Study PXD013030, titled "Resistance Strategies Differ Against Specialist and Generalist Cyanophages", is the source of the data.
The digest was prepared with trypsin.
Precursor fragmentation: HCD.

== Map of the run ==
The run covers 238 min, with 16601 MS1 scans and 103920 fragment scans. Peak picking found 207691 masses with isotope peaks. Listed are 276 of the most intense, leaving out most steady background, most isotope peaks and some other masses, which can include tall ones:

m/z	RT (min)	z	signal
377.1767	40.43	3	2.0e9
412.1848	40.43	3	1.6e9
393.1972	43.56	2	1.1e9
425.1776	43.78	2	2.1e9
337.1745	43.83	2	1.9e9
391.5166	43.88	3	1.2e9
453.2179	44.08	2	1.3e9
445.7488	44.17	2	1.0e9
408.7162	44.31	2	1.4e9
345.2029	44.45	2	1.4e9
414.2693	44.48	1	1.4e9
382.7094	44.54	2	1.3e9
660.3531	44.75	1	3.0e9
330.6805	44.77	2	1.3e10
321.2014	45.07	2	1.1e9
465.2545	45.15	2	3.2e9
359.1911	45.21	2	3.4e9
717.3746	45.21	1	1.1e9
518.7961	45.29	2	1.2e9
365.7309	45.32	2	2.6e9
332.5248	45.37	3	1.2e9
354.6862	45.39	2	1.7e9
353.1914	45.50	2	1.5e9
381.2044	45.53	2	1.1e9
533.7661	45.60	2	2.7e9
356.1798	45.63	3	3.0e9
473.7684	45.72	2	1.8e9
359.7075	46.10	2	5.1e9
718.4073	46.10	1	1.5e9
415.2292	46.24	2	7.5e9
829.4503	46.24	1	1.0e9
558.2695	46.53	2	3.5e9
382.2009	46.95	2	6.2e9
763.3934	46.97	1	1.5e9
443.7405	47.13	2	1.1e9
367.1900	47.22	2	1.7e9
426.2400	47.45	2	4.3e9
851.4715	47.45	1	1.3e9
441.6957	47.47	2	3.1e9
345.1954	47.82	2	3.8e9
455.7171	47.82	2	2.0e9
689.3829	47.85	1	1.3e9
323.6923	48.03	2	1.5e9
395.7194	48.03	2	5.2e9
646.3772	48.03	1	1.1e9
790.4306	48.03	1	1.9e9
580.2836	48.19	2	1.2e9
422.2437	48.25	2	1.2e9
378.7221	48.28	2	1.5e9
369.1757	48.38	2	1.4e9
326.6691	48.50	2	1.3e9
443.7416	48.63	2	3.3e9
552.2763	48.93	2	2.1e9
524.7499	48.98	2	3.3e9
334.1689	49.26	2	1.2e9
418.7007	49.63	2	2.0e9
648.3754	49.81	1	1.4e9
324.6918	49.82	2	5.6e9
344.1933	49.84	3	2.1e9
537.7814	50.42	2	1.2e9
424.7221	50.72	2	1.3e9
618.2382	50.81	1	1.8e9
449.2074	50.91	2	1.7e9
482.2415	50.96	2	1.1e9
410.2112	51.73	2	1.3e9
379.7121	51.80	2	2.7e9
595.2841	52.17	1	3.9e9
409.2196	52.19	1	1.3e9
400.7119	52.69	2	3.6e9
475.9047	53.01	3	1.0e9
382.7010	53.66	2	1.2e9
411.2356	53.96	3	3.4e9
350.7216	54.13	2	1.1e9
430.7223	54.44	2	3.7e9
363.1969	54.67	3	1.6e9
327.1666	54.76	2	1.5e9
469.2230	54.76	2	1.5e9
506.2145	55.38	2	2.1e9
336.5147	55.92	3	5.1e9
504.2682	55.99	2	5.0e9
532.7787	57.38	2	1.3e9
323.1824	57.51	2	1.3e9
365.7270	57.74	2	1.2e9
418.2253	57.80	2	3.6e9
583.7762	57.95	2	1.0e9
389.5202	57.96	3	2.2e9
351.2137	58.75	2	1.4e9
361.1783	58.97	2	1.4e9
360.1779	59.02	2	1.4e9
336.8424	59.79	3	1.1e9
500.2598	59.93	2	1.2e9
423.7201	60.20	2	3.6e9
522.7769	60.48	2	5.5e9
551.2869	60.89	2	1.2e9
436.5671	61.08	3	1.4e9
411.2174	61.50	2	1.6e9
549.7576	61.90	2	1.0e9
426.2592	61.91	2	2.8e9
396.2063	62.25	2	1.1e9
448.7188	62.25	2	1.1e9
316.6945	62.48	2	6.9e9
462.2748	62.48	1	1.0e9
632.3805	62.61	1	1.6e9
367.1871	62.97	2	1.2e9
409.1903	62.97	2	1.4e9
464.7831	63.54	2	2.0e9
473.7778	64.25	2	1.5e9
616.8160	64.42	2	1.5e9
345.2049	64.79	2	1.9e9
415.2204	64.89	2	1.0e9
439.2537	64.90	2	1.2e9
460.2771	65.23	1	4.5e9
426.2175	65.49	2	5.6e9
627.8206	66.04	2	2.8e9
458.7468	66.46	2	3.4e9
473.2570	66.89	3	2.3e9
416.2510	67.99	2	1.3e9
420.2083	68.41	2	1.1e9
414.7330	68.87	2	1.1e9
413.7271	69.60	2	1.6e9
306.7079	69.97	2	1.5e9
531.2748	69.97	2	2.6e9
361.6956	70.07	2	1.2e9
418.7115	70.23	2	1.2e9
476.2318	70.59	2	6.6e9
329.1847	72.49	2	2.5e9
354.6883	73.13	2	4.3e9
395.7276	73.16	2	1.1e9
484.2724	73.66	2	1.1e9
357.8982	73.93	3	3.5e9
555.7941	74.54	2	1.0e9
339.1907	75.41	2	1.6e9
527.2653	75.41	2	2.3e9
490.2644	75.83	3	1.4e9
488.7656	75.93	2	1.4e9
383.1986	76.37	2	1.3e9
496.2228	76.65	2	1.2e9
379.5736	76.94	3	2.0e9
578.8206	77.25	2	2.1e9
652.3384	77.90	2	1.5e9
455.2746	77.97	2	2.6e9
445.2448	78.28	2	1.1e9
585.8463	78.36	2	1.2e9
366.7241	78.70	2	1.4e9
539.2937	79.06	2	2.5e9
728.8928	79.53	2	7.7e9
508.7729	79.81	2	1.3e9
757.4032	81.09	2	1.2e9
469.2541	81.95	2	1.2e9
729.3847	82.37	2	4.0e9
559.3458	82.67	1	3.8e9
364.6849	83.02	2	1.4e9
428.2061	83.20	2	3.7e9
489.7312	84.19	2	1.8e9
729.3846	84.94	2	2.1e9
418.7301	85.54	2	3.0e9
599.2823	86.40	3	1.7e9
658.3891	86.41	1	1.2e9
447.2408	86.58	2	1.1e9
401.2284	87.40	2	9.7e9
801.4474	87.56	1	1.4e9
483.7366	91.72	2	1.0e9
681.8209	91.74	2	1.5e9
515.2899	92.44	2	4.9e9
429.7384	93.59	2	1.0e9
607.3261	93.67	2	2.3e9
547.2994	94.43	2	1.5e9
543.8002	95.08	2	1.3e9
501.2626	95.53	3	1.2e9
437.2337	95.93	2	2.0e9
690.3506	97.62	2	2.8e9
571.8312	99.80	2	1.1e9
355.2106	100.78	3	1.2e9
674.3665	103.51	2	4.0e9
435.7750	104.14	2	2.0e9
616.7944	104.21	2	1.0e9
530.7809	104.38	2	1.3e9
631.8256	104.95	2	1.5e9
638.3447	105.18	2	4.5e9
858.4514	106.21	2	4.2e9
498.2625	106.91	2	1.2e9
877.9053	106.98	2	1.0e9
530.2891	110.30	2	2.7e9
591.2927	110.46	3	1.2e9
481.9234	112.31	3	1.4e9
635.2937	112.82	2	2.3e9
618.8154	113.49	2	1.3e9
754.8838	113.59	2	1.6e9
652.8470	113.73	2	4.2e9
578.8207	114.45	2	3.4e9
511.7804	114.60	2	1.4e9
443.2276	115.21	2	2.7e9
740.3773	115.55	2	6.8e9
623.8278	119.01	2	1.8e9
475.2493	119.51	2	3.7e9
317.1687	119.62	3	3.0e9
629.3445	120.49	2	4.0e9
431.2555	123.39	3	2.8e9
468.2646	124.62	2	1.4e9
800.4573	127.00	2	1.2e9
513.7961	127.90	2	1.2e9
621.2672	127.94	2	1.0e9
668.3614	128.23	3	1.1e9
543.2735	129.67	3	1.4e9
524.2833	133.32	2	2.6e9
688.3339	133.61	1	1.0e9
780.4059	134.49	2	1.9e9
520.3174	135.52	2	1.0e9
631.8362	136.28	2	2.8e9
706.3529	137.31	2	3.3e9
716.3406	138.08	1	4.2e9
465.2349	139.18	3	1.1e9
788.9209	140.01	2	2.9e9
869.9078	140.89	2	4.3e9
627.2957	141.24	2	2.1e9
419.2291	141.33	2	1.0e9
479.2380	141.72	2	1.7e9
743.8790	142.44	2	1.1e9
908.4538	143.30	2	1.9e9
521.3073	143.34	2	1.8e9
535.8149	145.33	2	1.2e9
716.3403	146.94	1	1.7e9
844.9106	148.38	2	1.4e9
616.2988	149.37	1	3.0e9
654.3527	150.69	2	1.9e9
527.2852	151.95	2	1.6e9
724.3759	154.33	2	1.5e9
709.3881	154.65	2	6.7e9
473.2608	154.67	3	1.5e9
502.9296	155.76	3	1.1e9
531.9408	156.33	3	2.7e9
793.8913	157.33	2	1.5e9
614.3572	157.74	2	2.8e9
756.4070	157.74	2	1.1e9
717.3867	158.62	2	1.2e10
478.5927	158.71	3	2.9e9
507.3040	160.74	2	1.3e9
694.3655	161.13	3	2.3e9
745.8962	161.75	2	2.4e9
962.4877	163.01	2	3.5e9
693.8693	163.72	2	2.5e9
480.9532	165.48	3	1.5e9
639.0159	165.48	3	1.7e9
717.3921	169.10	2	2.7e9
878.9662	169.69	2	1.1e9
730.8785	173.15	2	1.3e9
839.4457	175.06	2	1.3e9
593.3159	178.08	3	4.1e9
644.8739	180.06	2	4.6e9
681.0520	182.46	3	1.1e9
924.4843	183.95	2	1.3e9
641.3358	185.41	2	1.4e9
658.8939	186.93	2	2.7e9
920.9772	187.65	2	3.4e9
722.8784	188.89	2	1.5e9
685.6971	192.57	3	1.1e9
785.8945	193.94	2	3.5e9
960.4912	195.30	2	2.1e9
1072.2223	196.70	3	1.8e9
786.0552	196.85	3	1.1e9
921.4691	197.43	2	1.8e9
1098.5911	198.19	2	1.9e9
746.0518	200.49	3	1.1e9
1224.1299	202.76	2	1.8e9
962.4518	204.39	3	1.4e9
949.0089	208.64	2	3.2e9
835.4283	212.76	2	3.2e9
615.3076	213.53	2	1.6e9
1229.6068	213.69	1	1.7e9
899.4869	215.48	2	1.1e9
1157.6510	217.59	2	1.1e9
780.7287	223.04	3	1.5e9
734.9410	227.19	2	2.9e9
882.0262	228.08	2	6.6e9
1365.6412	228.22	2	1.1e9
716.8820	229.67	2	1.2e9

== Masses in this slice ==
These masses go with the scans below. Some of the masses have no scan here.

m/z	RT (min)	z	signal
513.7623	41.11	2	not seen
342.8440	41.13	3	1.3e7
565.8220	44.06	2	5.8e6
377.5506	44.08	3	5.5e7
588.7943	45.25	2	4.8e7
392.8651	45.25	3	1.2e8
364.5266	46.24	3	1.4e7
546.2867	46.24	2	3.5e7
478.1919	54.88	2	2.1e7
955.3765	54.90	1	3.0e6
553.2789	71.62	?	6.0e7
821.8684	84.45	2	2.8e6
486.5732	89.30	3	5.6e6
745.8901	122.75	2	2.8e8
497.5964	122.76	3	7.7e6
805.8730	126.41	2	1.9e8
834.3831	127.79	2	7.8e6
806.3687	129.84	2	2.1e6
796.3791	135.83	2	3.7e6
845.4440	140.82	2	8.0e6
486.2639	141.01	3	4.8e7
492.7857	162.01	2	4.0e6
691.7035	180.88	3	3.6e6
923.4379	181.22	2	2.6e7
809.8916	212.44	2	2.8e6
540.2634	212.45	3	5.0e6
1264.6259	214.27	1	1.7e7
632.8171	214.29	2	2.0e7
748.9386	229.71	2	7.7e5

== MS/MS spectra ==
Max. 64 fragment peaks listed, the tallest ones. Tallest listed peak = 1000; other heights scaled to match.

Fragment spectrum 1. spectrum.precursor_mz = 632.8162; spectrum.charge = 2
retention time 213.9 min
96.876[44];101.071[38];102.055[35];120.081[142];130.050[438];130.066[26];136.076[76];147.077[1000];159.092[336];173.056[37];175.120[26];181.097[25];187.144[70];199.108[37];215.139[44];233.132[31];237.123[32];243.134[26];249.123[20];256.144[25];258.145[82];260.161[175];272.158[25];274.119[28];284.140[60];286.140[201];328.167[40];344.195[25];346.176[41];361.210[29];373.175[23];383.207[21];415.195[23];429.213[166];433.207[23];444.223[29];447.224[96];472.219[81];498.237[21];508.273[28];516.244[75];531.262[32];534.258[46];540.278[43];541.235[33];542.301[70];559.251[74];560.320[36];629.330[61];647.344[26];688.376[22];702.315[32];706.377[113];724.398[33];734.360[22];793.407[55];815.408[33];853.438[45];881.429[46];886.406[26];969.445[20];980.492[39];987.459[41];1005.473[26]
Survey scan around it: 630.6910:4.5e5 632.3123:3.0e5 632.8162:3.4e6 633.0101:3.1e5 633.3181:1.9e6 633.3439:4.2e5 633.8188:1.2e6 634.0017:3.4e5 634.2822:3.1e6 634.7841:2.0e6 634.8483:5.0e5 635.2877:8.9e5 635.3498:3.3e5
Peptide: DGLWSPTFTIQ (high, 99%)
Ions assigned:
147.077	y_1
260.161	y_2
361.210	y_3
508.273	y_4
706.377	y_6
793.407	y_7
173.056	b_2
286.140	b_3
472.219	b_4
559.251	b_5
1005.473	b_9
130.050	y_1-NH3
243.134	y_2-NH3
886.406	b_8-H2O
987.459	b_9-H2O
258.145	a_3
444.223	a_4
181.097	internal-PT-H2O
187.144	internal-TI-CO
199.108	internal-PT
215.139	internal-TI
249.123	internal-TF
274.119	internal-WS
328.167	internal-PTF-H2O
346.176	internal-PTF
433.207	internal-SPTF
447.224	internal-PTFT
101.071	immonium Q
120.081	immonium F
159.092	immonium W

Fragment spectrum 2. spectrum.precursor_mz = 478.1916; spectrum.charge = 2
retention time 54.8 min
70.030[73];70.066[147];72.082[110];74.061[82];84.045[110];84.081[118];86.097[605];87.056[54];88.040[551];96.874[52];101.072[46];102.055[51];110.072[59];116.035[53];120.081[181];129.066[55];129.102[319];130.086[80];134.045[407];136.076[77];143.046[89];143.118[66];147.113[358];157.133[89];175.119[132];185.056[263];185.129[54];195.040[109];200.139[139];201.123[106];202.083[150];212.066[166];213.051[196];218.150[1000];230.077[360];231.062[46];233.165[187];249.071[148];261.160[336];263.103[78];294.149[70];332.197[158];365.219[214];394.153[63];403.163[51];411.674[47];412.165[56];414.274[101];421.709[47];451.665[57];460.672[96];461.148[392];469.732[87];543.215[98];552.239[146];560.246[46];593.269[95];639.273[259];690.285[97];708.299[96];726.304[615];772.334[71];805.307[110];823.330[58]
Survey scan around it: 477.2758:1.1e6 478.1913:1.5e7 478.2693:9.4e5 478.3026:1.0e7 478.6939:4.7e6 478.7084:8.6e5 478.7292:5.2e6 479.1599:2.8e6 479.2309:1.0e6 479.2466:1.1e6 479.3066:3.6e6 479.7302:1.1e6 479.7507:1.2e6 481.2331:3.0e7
Peptide: DNSSRFDD (high, 99%)
Ions assigned:
134.045	y_1
249.071	y_2
552.239	y_4
639.273	y_5
726.304	y_6
230.077	b_2
560.246	b_5
411.674	b_7 2+
116.035	y_1-H2O
231.062	y_2-H2O
708.299	y_6-H2O
823.330	y_7-NH3
412.165	y_7-NH3 2+
212.066	b_2-H2O
213.051	b_2-NH3
543.215	b_5-NH3
690.285	b_6-NH3
805.307	b_7-NH3
403.163	b_7-NH3 2+
88.040	a_1
202.083	a_2
87.056	immonium N
120.081	immonium F

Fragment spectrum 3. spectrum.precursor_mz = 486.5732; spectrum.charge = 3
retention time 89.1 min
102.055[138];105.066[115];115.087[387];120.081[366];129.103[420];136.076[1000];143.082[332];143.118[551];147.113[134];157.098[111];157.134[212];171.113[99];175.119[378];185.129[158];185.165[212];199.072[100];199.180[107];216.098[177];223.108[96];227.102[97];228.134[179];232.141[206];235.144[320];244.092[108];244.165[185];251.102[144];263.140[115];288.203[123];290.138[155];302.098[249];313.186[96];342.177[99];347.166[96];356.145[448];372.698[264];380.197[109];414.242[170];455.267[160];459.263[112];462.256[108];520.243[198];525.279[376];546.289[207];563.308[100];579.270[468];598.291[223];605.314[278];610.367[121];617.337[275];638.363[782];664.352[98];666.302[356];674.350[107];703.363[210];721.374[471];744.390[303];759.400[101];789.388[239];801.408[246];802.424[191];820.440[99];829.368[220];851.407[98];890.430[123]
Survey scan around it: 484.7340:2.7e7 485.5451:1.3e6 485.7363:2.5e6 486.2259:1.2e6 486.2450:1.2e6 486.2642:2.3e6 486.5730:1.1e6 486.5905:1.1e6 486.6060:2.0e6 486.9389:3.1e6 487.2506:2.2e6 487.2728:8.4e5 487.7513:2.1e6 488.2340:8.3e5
Peptide: VYGVSTNN[+0.9840]FKDGR (very low, 35%); alternatively VYGVSTN[+0.9840]NFKDGR (very low, 30%)
The fragments leave the site open.
Ions assigned for the first candidate:
175.119	y_1
232.141	y_2
347.166	y_3
851.407	y_7
520.243	y_9 2+
598.291	y_11 2+
263.140	b_2
235.144	a_2
120.081	immonium F
136.076	immonium Y

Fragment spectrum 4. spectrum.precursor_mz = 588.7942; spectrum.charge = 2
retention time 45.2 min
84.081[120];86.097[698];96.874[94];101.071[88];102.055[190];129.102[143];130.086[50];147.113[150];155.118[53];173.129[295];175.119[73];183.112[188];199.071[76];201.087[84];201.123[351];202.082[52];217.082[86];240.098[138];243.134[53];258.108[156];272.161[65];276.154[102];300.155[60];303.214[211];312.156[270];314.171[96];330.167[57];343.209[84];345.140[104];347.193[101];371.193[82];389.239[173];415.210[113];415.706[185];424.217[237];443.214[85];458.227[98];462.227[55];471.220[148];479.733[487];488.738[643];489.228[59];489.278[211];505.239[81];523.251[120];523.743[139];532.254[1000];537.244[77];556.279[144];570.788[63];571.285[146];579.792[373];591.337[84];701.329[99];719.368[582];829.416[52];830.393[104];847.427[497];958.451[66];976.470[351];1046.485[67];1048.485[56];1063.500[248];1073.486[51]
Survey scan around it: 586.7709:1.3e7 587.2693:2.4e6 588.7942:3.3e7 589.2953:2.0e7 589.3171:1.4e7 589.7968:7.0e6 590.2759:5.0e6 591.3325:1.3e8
Peptide: LSEQETGERK (fairly high, 90%)
Ions assigned:
147.113	y_1
303.214	y_2
489.278	y_4
719.368	y_6
847.427	y_7
424.217	y_7 2+
976.470	y_8
488.738	y_8 2+
1063.500	y_9
532.254	y_9 2+
201.123	b_2
330.167	b_3
458.227	b_4
129.102	y_1-H2O
130.086	y_1-NH3
829.416	y_7-H2O
830.393	y_7-NH3
415.210	y_7-H2O 2+
415.706	y_7-NH3 2+
958.451	y_8-H2O
479.733	y_8-H2O 2+
523.251	y_9-H2O 2+
523.743	y_9-NH3 2+
183.112	b_2-H2O
312.156	b_3-H2O
173.129	a_2
579.792	prec-H2O 2+
199.071	internal-SE-H2O
217.082	internal-SE
240.098	internal-EQ-H2O
258.108	internal-EQ
345.140	internal-SEQ
84.081	immonium K-NH3
86.097	immonium L/I
101.071	immonium Q
102.055	immonium E

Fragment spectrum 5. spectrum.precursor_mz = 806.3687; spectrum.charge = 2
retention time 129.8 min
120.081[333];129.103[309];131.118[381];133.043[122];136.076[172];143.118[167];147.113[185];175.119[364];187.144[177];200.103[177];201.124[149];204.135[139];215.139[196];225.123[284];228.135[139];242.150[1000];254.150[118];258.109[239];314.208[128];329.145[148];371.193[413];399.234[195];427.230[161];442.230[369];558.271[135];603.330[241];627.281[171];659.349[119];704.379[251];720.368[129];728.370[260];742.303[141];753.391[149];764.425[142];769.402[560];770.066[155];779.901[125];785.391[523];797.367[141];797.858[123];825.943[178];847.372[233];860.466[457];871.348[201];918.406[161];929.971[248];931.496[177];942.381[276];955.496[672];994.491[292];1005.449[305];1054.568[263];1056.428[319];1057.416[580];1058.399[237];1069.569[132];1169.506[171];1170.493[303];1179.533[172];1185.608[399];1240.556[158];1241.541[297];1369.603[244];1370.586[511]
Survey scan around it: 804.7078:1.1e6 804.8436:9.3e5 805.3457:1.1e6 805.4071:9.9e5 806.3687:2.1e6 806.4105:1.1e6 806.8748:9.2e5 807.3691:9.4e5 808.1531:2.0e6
Peptide: LQEAIN[+0.9840]AEDYDAMK (high, 98%)
Ions assigned:
147.113	y_1
627.281	y_5
742.303	y_6
871.348	y_7
942.381	y_8
1057.416	y_9
1170.493	y_10
1241.541	y_11
1370.586	y_12
242.150	b_2
371.193	b_3
442.230	b_4
129.103	y_1-H2O
225.123	b_2-NH3
797.367	prec-H2O 2+
797.858	prec-NH3 2+
329.145	internal-QEA
136.076	immonium Y

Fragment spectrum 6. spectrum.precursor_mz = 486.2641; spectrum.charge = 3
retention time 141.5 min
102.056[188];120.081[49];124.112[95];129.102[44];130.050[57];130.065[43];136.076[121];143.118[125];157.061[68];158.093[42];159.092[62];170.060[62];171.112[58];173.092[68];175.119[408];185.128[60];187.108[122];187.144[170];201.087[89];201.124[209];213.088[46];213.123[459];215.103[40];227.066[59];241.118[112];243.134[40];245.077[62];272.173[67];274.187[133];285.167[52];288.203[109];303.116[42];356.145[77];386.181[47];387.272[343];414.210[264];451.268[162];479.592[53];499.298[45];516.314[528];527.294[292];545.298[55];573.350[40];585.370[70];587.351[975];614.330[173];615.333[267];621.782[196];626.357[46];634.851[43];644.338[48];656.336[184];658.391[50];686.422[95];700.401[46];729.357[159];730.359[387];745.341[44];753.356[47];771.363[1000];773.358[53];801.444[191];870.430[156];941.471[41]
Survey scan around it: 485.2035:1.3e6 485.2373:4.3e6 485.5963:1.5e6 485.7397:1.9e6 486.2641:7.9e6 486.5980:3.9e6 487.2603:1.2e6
Peptide: RQELEDVAELVR (high, 99%)
Ions assigned:
175.119	y_1
274.187	y_2
387.272	y_3
516.314	y_4
587.351	y_5
686.422	y_6
801.444	y_7
285.167	b_2
414.210	b_3
527.294	b_4
656.336	b_5
771.363	b_6
386.181	b_6 2+
870.430	b_7
941.471	b_8
158.093	y_1-NH3
753.356	b_6-H2O
499.298	a_4
143.118	internal-VA-CO
171.112	internal-VA
173.092	internal-AE-CO
187.108	internal-DV-CO
201.087	internal-AE
215.103	internal-DV
227.066	internal-ED-H2O
243.134	internal-EL
245.077	internal-ED
102.056	immonium E

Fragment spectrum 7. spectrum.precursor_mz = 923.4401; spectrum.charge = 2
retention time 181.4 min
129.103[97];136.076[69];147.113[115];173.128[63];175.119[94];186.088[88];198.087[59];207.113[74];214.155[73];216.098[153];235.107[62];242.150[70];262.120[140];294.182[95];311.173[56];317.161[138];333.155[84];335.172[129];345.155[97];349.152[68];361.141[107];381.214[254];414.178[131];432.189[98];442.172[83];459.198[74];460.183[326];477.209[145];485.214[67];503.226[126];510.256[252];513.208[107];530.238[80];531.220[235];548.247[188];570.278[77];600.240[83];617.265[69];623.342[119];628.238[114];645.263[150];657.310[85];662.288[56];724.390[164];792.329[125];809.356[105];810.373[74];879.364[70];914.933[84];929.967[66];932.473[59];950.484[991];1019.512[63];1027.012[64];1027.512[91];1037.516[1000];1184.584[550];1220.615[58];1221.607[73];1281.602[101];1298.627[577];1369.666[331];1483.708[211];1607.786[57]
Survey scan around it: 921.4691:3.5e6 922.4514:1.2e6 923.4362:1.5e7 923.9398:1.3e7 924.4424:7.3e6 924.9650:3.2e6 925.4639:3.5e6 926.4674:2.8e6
Peptide: AGSFNANFSPETLESFK (high, 99%)
Ions assigned:
147.113	y_1
294.182	y_2
381.214	y_3
510.256	y_4
623.342	y_5
724.390	y_6
950.484	y_8
1037.516	y_9
1184.584	y_10
1298.627	y_11
1369.666	y_12
1483.708	y_13
216.098	b_3
477.209	b_5
548.247	b_6
662.288	b_7
809.356	b_8
129.103	y_1-H2O
932.473	y_8-H2O
1019.512	y_9-H2O
1281.602	y_11-NH3
198.087	b_3-H2O
345.155	b_4-H2O
459.198	b_5-H2O
460.183	b_5-NH3
530.238	b_6-H2O
531.220	b_6-NH3
645.263	b_7-NH3
792.329	b_8-NH3
879.364	b_9-NH3
186.088	internal-NA
207.113	internal-SF-CO
235.107	internal-SF
262.120	internal-FN
333.155	internal-FNA
349.152	internal-SFN
570.278	internal-PETLE
657.310	internal-PETLES

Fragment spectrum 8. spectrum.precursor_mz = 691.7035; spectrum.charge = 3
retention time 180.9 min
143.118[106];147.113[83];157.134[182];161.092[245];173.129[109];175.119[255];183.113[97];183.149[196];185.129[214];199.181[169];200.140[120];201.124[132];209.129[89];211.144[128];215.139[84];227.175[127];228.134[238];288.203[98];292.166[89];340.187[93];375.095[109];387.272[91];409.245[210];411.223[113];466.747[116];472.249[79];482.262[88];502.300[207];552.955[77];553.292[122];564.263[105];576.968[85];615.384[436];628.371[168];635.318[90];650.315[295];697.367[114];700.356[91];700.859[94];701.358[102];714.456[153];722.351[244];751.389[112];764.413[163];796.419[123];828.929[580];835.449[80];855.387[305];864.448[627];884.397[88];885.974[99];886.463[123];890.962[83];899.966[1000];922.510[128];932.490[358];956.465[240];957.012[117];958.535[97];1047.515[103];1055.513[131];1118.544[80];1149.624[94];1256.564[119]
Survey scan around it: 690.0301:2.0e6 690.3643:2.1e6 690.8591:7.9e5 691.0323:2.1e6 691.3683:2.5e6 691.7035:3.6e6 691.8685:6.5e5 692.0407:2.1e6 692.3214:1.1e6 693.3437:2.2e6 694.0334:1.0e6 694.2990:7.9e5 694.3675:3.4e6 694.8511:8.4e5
Peptide: YKSGVDPEELKAPIEAALAA isolated at M+1 (fairly high, 90%)
Ions assigned:
161.092	y_2
292.166	b_2
650.315	b_6
1118.544	b_10
764.413	b_14 2+
828.929	b_15 2+
864.448	b_16 2+
899.966	b_17 2+
340.187	internal-PIE
411.223	internal-APIE
482.262	internal-PIEAA

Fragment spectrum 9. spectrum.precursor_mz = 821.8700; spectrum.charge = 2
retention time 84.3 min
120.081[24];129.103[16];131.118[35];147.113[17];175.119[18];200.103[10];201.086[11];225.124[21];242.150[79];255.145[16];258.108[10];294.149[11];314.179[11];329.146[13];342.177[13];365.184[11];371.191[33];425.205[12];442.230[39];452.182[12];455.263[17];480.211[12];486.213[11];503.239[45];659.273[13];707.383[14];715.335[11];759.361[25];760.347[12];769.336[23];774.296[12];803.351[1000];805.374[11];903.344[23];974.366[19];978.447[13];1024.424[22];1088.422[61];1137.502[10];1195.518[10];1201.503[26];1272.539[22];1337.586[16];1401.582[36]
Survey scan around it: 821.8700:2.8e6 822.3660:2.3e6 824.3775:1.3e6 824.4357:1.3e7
Against scan 5, this peptide measures about 31.00 Da heavier. The peaks in common include scan 5's b_2, b_3, b_4 and y_1. Shifted by that mass: that scan's y_9 to 1088.422, y_10 to 1201.503, y_11 to 1272.539, y_12 to 1401.582.
Peptide: LQEAINAEDYDAM[+31.9898]K (fairly high, 85%)
Ions assigned:
147.113	y_1
659.273	y_5
774.296	y_6
903.344	y_7
974.366	y_8
1088.422	y_9
1201.503	y_10
1272.539	y_11
1401.582	y_12
242.150	b_2
371.191	b_3
442.230	b_4
129.103	y_1-H2O
225.124	b_2-NH3
425.205	b_4-NH3
329.146	internal-QEA

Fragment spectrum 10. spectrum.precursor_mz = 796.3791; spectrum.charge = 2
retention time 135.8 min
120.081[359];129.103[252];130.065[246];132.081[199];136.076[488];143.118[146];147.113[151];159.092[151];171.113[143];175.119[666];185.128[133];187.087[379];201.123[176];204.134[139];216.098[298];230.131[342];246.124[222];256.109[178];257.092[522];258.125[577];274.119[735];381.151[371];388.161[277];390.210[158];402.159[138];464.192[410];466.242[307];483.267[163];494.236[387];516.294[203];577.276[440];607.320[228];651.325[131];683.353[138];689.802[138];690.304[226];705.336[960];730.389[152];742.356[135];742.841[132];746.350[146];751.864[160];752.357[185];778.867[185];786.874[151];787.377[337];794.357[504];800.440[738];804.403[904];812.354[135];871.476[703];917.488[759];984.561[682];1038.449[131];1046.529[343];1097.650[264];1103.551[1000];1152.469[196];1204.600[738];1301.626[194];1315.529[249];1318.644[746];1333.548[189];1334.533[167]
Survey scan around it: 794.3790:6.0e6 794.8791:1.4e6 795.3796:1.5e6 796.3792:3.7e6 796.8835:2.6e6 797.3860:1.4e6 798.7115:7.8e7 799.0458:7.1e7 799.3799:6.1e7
Peptide: AW[+15.9949]NTGELVQLC[+57.0215]ER (medium, 75%)
Ions assigned:
175.119	y_1
464.192	y_3
577.276	y_4
705.336	y_5
804.403	y_6
917.488	y_7
1046.529	y_8
1103.551	y_9
1204.600	y_10
1318.644	y_11
274.119	b_2
388.161	b_3
1301.626	y_11-NH3
751.864	y_12-H2O 2+
256.109	b_2-H2O
246.124	a_2
787.377	prec-H2O 2+
216.098	internal-NT
402.159	internal-NTGE
159.092	immonium W

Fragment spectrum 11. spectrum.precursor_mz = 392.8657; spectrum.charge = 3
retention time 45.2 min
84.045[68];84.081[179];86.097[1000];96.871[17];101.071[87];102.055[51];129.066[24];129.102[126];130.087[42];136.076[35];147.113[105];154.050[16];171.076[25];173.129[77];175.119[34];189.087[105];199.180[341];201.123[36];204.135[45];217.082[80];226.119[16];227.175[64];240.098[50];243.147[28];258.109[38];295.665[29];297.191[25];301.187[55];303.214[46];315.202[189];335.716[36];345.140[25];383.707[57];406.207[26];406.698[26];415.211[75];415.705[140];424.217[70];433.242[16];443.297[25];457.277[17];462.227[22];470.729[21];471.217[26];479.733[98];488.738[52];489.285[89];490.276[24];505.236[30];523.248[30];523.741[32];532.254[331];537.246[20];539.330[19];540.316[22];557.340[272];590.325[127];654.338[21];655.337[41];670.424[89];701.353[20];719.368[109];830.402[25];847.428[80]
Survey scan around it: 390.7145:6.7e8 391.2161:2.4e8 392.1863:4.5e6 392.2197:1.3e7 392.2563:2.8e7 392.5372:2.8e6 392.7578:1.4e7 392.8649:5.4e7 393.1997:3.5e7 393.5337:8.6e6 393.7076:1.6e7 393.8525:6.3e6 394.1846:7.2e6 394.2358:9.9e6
Same neutral mass as scan 4, in a different charge state and at about the same time. The peaks in common include scan 4's b_2, y_1, y_2, y_6, y_7, y_7 2+, y_8 2+ and y_9 2+.
Peptide: LSEQETGERK (high, 99%)
Ions assigned:
147.113	y_1
303.214	y_2
590.325	y_5
295.665	y_5 2+
719.368	y_6
847.428	y_7
424.217	y_7 2+
488.738	y_8 2+
532.254	y_9 2+
201.123	b_2
129.102	y_1-H2O
130.087	y_1-NH3
701.353	y_6-H2O
830.402	y_7-NH3
415.211	y_7-H2O 2+
415.705	y_7-NH3 2+
479.733	y_8-H2O 2+
523.248	y_9-H2O 2+
523.741	y_9-NH3 2+
173.129	a_2
189.087	internal-SE-CO
217.082	internal-SE
240.098	internal-EQ-H2O
258.109	internal-EQ
345.140	internal-SEQ
84.045	immonium E-H2O
84.081	immonium K-NH3
86.097	immonium L/I
101.071	immonium Q
102.055	immonium E

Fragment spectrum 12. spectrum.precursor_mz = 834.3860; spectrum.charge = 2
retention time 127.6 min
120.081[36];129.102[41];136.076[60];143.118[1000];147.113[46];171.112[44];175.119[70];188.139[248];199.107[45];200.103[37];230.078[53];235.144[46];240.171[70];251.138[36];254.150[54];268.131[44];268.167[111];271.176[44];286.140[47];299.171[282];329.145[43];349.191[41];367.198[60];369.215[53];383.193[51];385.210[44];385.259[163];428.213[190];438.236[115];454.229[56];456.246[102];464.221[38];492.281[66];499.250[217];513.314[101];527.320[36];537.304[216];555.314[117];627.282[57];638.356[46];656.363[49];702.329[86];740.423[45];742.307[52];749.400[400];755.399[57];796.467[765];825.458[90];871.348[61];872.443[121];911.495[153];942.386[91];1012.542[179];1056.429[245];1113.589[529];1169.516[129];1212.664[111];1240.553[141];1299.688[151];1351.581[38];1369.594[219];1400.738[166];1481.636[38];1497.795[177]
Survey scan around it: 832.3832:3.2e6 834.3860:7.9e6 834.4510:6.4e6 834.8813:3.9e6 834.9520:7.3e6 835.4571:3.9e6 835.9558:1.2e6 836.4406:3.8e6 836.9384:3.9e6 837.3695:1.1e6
Against scan 5, this peptide measures about 56.03 Da heavier. The peaks in common include scan 5's y_1, y_5, y_6, y_7 and y_8.
Peptide: [+57.0215]-LQEAINAEDYDAMK (fairly high, 90%)
Ions assigned:
147.113	y_1
349.191	y_3
464.221	y_4
627.282	y_5
742.307	y_6
871.348	y_7
942.386	y_8
1056.429	y_9
1169.516	y_10
1240.553	y_11
1369.594	y_12
171.112	b_1
299.171	b_2
428.213	b_3
499.250	b_4
129.102	y_1-H2O
1351.581	y_12-H2O
143.118	a_1
271.176	a_2
329.145	internal-QEA
136.076	immonium Y

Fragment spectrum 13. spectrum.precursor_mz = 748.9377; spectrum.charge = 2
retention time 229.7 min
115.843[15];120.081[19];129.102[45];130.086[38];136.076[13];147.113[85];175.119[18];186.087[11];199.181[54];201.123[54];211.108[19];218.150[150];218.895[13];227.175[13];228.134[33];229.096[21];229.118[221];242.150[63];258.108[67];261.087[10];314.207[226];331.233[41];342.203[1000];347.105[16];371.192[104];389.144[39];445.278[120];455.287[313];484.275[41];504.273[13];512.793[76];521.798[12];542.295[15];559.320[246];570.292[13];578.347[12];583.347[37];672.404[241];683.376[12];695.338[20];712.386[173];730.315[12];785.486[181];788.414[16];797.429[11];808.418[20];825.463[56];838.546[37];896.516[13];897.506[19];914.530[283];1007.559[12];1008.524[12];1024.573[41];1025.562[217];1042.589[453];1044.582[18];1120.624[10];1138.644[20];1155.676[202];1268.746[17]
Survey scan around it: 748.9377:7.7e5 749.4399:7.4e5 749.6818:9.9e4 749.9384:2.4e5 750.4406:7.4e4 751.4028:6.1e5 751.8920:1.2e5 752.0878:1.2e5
Peptide: no confident match

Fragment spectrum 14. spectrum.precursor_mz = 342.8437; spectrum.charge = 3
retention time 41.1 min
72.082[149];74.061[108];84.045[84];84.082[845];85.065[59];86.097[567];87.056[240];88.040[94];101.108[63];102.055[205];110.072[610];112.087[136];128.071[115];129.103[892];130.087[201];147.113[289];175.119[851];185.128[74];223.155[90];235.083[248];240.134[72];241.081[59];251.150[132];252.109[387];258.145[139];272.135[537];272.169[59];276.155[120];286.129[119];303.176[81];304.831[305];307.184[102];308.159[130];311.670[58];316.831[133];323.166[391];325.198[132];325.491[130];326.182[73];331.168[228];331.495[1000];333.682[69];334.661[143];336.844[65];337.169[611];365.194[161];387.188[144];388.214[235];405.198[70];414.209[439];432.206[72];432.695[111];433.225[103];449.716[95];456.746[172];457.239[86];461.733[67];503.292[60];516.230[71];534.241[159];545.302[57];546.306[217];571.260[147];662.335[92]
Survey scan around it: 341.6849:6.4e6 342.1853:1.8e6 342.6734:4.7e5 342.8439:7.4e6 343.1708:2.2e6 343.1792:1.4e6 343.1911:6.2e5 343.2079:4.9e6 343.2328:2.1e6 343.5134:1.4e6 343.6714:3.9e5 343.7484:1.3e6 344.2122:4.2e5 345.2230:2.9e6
Peptide: NHIKEEEK (fairly high, 90%)
Ions assigned:
147.113	y_1
74.061	y_1 2+
276.155	y_2
405.198	y_3
534.241	y_4
662.335	y_5
388.214	y_6 2+
456.746	y_7 2+
304.831	y_7 3+
252.109	b_2
365.194	b_3
311.670	b_5 2+
129.103	y_1-H2O
130.087	y_1-NH3
258.145	y_2-H2O
387.188	y_3-H2O
516.230	y_4-H2O
235.083	b_2-NH3
87.056	a_1
336.844	prec-H2O 3+
337.169	prec-NH3 3+
84.045	immonium E-H2O
84.082	immonium K-NH3
86.097	immonium L/I
101.108	immonium K
102.055	immonium E
110.072	immonium H

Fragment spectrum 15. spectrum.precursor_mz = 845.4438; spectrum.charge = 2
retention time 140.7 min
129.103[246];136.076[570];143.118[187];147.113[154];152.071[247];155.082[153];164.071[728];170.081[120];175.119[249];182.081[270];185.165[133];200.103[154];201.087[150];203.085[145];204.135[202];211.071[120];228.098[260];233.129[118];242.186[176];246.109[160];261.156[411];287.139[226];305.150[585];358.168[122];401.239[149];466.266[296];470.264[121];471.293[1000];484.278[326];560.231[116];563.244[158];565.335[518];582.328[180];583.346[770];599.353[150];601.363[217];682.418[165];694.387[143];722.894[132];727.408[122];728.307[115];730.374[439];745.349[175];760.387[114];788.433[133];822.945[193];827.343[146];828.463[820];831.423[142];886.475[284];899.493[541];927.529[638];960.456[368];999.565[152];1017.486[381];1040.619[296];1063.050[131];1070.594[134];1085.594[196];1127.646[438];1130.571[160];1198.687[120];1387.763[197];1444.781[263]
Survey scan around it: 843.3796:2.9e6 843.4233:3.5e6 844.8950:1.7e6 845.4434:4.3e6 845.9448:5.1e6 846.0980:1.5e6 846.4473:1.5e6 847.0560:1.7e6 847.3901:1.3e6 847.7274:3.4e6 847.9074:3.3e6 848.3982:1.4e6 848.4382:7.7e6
Peptide: no peptide assigned

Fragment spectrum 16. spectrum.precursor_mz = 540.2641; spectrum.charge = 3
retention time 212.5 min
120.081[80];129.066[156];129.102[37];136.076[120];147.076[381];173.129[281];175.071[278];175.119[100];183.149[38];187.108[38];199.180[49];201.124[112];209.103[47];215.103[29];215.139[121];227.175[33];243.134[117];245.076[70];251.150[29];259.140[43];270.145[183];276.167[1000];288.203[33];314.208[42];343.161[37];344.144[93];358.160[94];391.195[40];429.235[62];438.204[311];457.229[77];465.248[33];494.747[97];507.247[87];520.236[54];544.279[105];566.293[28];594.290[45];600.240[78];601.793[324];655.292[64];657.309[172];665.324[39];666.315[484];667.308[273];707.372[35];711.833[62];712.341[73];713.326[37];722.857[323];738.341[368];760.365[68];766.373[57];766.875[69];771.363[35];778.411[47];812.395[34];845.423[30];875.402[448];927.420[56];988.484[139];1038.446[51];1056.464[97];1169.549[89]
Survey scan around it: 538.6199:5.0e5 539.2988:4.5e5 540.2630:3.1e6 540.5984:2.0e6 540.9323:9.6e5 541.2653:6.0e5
Peptide: SSLEDVIHAFEDTR (high, 99%)
Ions assigned:
175.119	y_1
276.167	y_2
391.195	y_3
520.236	y_4
667.308	y_5
738.341	y_6
875.402	y_7
438.204	y_7 2+
988.484	y_8
494.747	y_8 2+
544.279	y_9 2+
601.793	y_10 2+
666.315	y_11 2+
722.857	y_12 2+
766.373	y_13 2+
175.071	b_2
259.140	y_2-NH3
657.309	y_11-H2O 2+
270.145	b_3-H2O
147.076	a_2
173.129	internal-SL-CO
187.108	internal-DV-CO
201.124	internal-SL
209.103	internal-HA
215.103	internal-DV
215.139	internal-LE-CO
243.134	internal-LE
245.076	internal-ED
251.150	internal-IH
344.144	internal-EDV
358.160	internal-LED
457.229	internal-LEDV
465.248	internal-DVIH
120.081	immonium F
766.875	y_13 2+ iso1

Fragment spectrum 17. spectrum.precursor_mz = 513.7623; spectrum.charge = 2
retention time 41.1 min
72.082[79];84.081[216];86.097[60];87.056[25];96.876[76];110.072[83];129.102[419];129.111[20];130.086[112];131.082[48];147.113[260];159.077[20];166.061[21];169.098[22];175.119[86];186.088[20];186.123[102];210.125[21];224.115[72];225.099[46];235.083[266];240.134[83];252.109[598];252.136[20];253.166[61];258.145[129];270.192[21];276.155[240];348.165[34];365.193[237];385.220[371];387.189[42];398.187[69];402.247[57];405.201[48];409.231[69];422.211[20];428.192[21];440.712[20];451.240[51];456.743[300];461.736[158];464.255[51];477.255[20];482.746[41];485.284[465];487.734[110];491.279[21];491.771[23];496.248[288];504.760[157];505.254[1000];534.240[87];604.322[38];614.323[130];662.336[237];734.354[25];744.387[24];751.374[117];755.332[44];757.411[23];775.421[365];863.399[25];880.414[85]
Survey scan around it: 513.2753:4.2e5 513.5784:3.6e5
The same neutral mass as scan 14, in a different charge state and at about the same time. The peaks in common include scan 14's b_2, b_3, y_1, y_2, y_3, y_4, y_5 and y_7 2+.
Peptide: NHIKEEEK (fairly high, 90%)
Ions assigned:
147.113	y_1
276.155	y_2
405.201	y_3
534.240	y_4
662.336	y_5
775.421	y_6
456.743	y_7 2+
252.109	b_2
365.193	b_3
751.374	b_6
880.414	b_7
440.712	b_7 2+
129.102	y_1-H2O
130.086	y_1-NH3
258.145	y_2-H2O
387.189	y_3-H2O
757.411	y_6-H2O
235.083	b_2-NH3
348.165	b_3-NH3
604.322	b_5-H2O
734.354	b_6-NH3
87.056	a_1
224.115	a_2
504.760	prec-H2O 2+
505.254	prec-NH3 2+
84.081	immonium K-NH3
86.097	immonium L/I
110.072	immonium H

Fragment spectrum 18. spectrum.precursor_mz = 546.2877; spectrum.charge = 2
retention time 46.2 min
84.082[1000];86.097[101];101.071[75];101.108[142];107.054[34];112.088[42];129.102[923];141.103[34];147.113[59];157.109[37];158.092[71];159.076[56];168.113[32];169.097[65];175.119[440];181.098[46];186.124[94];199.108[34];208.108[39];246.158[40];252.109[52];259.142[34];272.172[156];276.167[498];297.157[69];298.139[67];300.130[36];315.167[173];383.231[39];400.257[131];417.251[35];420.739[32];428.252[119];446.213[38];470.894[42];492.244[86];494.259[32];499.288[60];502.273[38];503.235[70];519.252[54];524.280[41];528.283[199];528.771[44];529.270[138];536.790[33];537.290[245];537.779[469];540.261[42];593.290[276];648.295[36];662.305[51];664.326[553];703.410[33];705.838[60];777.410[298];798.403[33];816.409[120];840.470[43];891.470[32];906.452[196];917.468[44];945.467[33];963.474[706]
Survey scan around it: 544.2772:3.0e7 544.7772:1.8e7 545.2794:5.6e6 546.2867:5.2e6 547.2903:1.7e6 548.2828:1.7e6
Peptide: KGEIATSETR (high, 99%)
Ions assigned:
175.119	y_1
276.167	y_2
492.244	y_4
593.290	y_5
664.326	y_6
777.410	y_7
906.452	y_8
963.474	y_9
186.124	b_2
315.167	b_3
428.252	b_4
499.288	b_5
816.409	b_8
157.109	y_1-H2O
158.092	y_1-NH3
259.142	y_2-NH3
945.467	y_9-H2O
168.113	b_2-H2O
169.097	b_2-NH3
297.157	b_3-H2O
298.139	b_3-NH3
798.403	b_8-H2O
101.108	a_1
400.257	a_4
537.779	prec-NH3 2+
84.082	immonium K-NH3
86.097	immonium L/I
112.088	immonium R-NH3

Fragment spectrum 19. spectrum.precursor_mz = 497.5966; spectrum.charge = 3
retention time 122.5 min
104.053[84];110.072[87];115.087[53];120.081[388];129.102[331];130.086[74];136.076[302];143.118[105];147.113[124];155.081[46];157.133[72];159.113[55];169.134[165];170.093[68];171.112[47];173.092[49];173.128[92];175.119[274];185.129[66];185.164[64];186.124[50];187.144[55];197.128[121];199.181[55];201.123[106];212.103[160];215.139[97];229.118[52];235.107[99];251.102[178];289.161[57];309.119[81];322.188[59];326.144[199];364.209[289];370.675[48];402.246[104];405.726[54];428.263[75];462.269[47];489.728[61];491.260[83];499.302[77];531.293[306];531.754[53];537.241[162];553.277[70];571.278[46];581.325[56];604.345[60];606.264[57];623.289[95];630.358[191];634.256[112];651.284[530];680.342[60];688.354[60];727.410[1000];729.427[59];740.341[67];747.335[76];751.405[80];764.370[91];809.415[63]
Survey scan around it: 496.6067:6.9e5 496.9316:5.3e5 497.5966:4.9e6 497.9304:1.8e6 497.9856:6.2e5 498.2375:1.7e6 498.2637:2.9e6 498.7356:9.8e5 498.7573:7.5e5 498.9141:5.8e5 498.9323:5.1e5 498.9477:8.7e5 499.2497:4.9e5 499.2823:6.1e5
Peptide: NPNPNNLPVELNR (high, 98%)
Ions assigned:
175.119	y_1
289.161	y_2
402.246	y_3
531.293	y_4
630.358	y_5
727.410	y_6
364.209	y_6 2+
212.103	b_2
326.144	b_3
537.241	b_5
651.284	b_6
764.370	b_7
309.119	b_3-NH3
634.256	b_6-NH3
747.335	b_7-NH3
623.289	a_6
169.134	internal-PV-CO
197.128	internal-PV
201.123	internal-VE-CO
229.118	internal-VE

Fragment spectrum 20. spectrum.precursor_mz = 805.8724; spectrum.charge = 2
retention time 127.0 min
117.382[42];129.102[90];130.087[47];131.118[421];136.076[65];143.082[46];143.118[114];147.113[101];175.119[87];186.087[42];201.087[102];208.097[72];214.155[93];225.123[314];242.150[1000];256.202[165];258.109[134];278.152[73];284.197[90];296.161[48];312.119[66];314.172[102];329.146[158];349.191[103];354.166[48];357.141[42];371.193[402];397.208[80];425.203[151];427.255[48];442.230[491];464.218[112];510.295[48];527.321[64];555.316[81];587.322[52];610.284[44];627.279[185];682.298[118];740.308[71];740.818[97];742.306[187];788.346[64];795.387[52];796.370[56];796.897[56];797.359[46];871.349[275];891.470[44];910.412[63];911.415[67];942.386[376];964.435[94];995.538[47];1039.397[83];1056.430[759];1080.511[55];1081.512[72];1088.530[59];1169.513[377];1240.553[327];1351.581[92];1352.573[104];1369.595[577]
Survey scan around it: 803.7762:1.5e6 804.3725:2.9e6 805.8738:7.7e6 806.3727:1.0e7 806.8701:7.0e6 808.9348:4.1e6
Compared with scan 12, the neutral mass is about 57.03 Da lighter. Shared peaks include scan 12's y_5, y_6, y_7, y_8, y_9, y_10, y_11 and y_12. Shifted by that mass: that scan's b_2 to 242.150, b_3 to 371.193, b_4 to 442.230.
Peptide: LQEAINAEDYDAMK (high, 99%)
Ions assigned:
147.113	y_1
278.152	y_2
349.191	y_3
464.218	y_4
627.279	y_5
742.306	y_6
871.349	y_7
942.386	y_8
1056.430	y_9
1169.513	y_10
1240.553	y_11
1369.595	y_12
242.150	b_2
371.193	b_3
442.230	b_4
555.316	b_5
129.102	y_1-H2O
130.087	y_1-NH3
1039.397	y_9-NH3
1351.581	y_12-H2O
1352.573	y_12-NH3
740.818	y_13-NH3 2+
225.123	b_2-NH3
354.166	b_3-NH3
425.203	b_4-NH3
214.155	a_2
527.321	a_5
797.359	prec-NH3 2+
186.087	internal-NA
201.087	internal-EA
258.109	internal-QE
296.161	internal-EAI-H2O
314.172	internal-EAI
329.146	internal-QEA
136.076	immonium Y

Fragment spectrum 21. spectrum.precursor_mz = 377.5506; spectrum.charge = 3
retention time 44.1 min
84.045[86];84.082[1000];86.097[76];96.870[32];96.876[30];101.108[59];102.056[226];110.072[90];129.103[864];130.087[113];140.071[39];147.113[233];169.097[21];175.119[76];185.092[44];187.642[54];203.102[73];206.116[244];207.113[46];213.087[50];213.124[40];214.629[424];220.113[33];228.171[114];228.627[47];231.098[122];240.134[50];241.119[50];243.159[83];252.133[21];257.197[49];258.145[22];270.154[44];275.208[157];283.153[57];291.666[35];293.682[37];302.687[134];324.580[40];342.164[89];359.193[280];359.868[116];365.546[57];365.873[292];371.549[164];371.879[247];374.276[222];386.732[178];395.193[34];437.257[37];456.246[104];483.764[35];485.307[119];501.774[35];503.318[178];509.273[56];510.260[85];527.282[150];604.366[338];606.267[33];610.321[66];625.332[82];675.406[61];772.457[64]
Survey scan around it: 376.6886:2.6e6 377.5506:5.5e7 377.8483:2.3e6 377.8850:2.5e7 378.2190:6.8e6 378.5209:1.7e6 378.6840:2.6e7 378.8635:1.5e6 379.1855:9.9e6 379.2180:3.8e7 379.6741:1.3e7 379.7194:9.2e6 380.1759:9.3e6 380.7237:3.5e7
Peptide: KETPATEVKK (fairly high, 90%)
Ions assigned:
147.113	y_1
275.208	y_2
374.276	y_3
187.642	y_3 2+
503.318	y_4
604.366	y_5
302.687	y_5 2+
675.406	y_6
772.457	y_7
386.732	y_7 2+
437.257	y_8 2+
501.774	y_9 2+
258.145	b_2
359.193	b_3
456.246	b_4
228.627	b_4 2+
527.282	b_5
129.103	y_1-H2O
130.087	y_1-NH3
257.197	y_2-H2O
485.307	y_4-H2O
243.159	y_4-H2O 2+
293.682	y_5-H2O 2+
240.134	b_2-H2O
241.119	b_2-NH3
342.164	b_3-NH3
220.113	b_4-NH3 2+
509.273	b_5-H2O
510.260	b_5-NH3
610.321	b_6-H2O
483.764	b_9-H2O 2+
101.108	a_1
371.549	prec-H2O 3+
371.879	prec-NH3 3+
169.097	internal-PA
203.102	internal-ET-CO
213.087	internal-ET-H2O
228.171	internal-VK
231.098	internal-ET
84.045	immonium E-H2O
84.082	immonium K-NH3
102.056	immonium E

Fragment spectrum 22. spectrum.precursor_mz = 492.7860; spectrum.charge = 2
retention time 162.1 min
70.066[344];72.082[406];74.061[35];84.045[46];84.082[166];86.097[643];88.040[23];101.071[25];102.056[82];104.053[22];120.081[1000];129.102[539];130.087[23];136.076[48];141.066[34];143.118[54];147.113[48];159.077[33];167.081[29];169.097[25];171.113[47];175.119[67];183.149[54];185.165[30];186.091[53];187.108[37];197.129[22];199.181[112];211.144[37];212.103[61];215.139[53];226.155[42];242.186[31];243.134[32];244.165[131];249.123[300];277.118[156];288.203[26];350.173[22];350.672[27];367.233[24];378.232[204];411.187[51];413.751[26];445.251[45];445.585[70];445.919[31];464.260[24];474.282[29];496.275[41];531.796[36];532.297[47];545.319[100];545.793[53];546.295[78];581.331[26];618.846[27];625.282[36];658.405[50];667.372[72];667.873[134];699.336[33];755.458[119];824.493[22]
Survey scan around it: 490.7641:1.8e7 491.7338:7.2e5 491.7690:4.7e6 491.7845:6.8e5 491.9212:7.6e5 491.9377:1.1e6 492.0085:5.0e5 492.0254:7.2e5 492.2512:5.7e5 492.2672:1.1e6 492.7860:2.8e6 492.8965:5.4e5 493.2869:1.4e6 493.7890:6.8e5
Peptide: ASAPLAWLR (high, 99%)
Ions assigned:
175.119	y_1
288.203	y_2
474.282	y_3
545.319	y_4
658.405	y_5
755.458	y_6
378.232	y_6 2+
413.751	y_7 2+
159.077	b_2
141.066	b_2-H2O
212.103	b_3-H2O
70.066	immonium P
86.097	immonium L/I

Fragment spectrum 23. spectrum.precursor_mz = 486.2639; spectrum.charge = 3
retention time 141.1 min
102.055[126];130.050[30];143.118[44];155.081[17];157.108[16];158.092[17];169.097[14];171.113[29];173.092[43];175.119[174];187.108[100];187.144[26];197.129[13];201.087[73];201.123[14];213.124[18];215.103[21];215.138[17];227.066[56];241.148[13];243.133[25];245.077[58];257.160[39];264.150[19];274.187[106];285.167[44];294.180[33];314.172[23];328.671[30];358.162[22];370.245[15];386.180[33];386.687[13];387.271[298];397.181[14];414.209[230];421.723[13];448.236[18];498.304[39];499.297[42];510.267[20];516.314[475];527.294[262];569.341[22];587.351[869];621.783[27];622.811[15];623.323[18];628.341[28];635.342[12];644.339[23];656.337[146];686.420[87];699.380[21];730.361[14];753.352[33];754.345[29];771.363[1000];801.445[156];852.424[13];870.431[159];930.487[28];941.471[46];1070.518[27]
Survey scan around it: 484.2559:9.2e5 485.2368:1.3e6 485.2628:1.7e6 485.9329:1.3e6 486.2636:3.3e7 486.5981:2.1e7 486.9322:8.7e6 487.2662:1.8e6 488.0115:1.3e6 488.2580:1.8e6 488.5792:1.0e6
The same precursor as scan 6 and at about the same time. Recurring here: that scan's b_8, y_1, y_2, y_3, y_4, y_5, y_6 and y_7.
Peptide: RQELEDVAELVR (high, 99%)
Ions assigned:
175.119	y_1
274.187	y_2
387.271	y_3
516.314	y_4
587.351	y_5
294.180	y_5 2+
686.420	y_6
801.445	y_7
930.487	y_8
285.167	b_2
414.209	b_3
527.294	b_4
264.150	b_4 2+
656.337	b_5
328.671	b_5 2+
771.363	b_6
870.431	b_7
941.471	b_8
1070.518	b_9
157.108	y_1-H2O
158.092	y_1-NH3
257.160	y_2-NH3
370.245	y_3-NH3
498.304	y_4-H2O
569.341	y_5-H2O
397.181	b_3-NH3
510.267	b_4-NH3
753.352	b_6-H2O
852.424	b_7-H2O
499.297	a_4
628.341	a_5
143.118	internal-VA-CO
171.113	internal-VA
173.092	internal-AE-CO
187.108	internal-DV-CO
201.087	internal-AE
215.103	internal-DV
215.138	internal-EL-CO
227.066	internal-ED-H2O
243.133	internal-EL
245.077	internal-ED
314.172	internal-AEL
358.162	internal-LED
102.055	immonium E

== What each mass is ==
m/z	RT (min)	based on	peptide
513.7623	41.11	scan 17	NHIKEEEK
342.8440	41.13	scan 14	NHIKEEEK
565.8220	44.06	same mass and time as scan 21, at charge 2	KETPATEVKK
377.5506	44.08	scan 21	KETPATEVKK
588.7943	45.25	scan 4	LSEQETGERK
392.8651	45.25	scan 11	LSEQETGERK
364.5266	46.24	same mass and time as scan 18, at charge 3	KGEIATSETR
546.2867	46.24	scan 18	KGEIATSETR
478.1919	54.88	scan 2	DNSSRFDD
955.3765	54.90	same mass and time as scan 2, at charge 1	DNSSRFDD
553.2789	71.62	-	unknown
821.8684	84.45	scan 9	LQEAINAEDYDAM[+31.9898]K
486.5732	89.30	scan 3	VYGVSTNN[+0.9840]FKDGR (only a guess)
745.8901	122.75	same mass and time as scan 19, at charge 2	NPNPNNLPVELNR
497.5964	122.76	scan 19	NPNPNNLPVELNR
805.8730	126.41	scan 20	LQEAINAEDYDAMK
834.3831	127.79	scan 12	[+57.0215]-LQEAINAEDYDAMK
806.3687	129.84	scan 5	LQEAIN[+0.9840]AEDYDAMK
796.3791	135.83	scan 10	AW[+15.9949]NTGELVQLC[+57.0215]ER (uncertain)
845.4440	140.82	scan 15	unknown
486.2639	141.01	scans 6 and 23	RQELEDVAELVR
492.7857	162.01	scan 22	ASAPLAWLR
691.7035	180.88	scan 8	YKSGVDPEELKAPIEAALAA isolated at M+1
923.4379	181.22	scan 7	AGSFNANFSPETLESFK
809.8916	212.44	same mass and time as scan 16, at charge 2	SSLEDVIHAFEDTR
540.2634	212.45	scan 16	SSLEDVIHAFEDTR
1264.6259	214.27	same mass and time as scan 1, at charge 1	DGLWSPTFTIQ
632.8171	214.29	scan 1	DGLWSPTFTIQ
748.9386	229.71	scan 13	unknown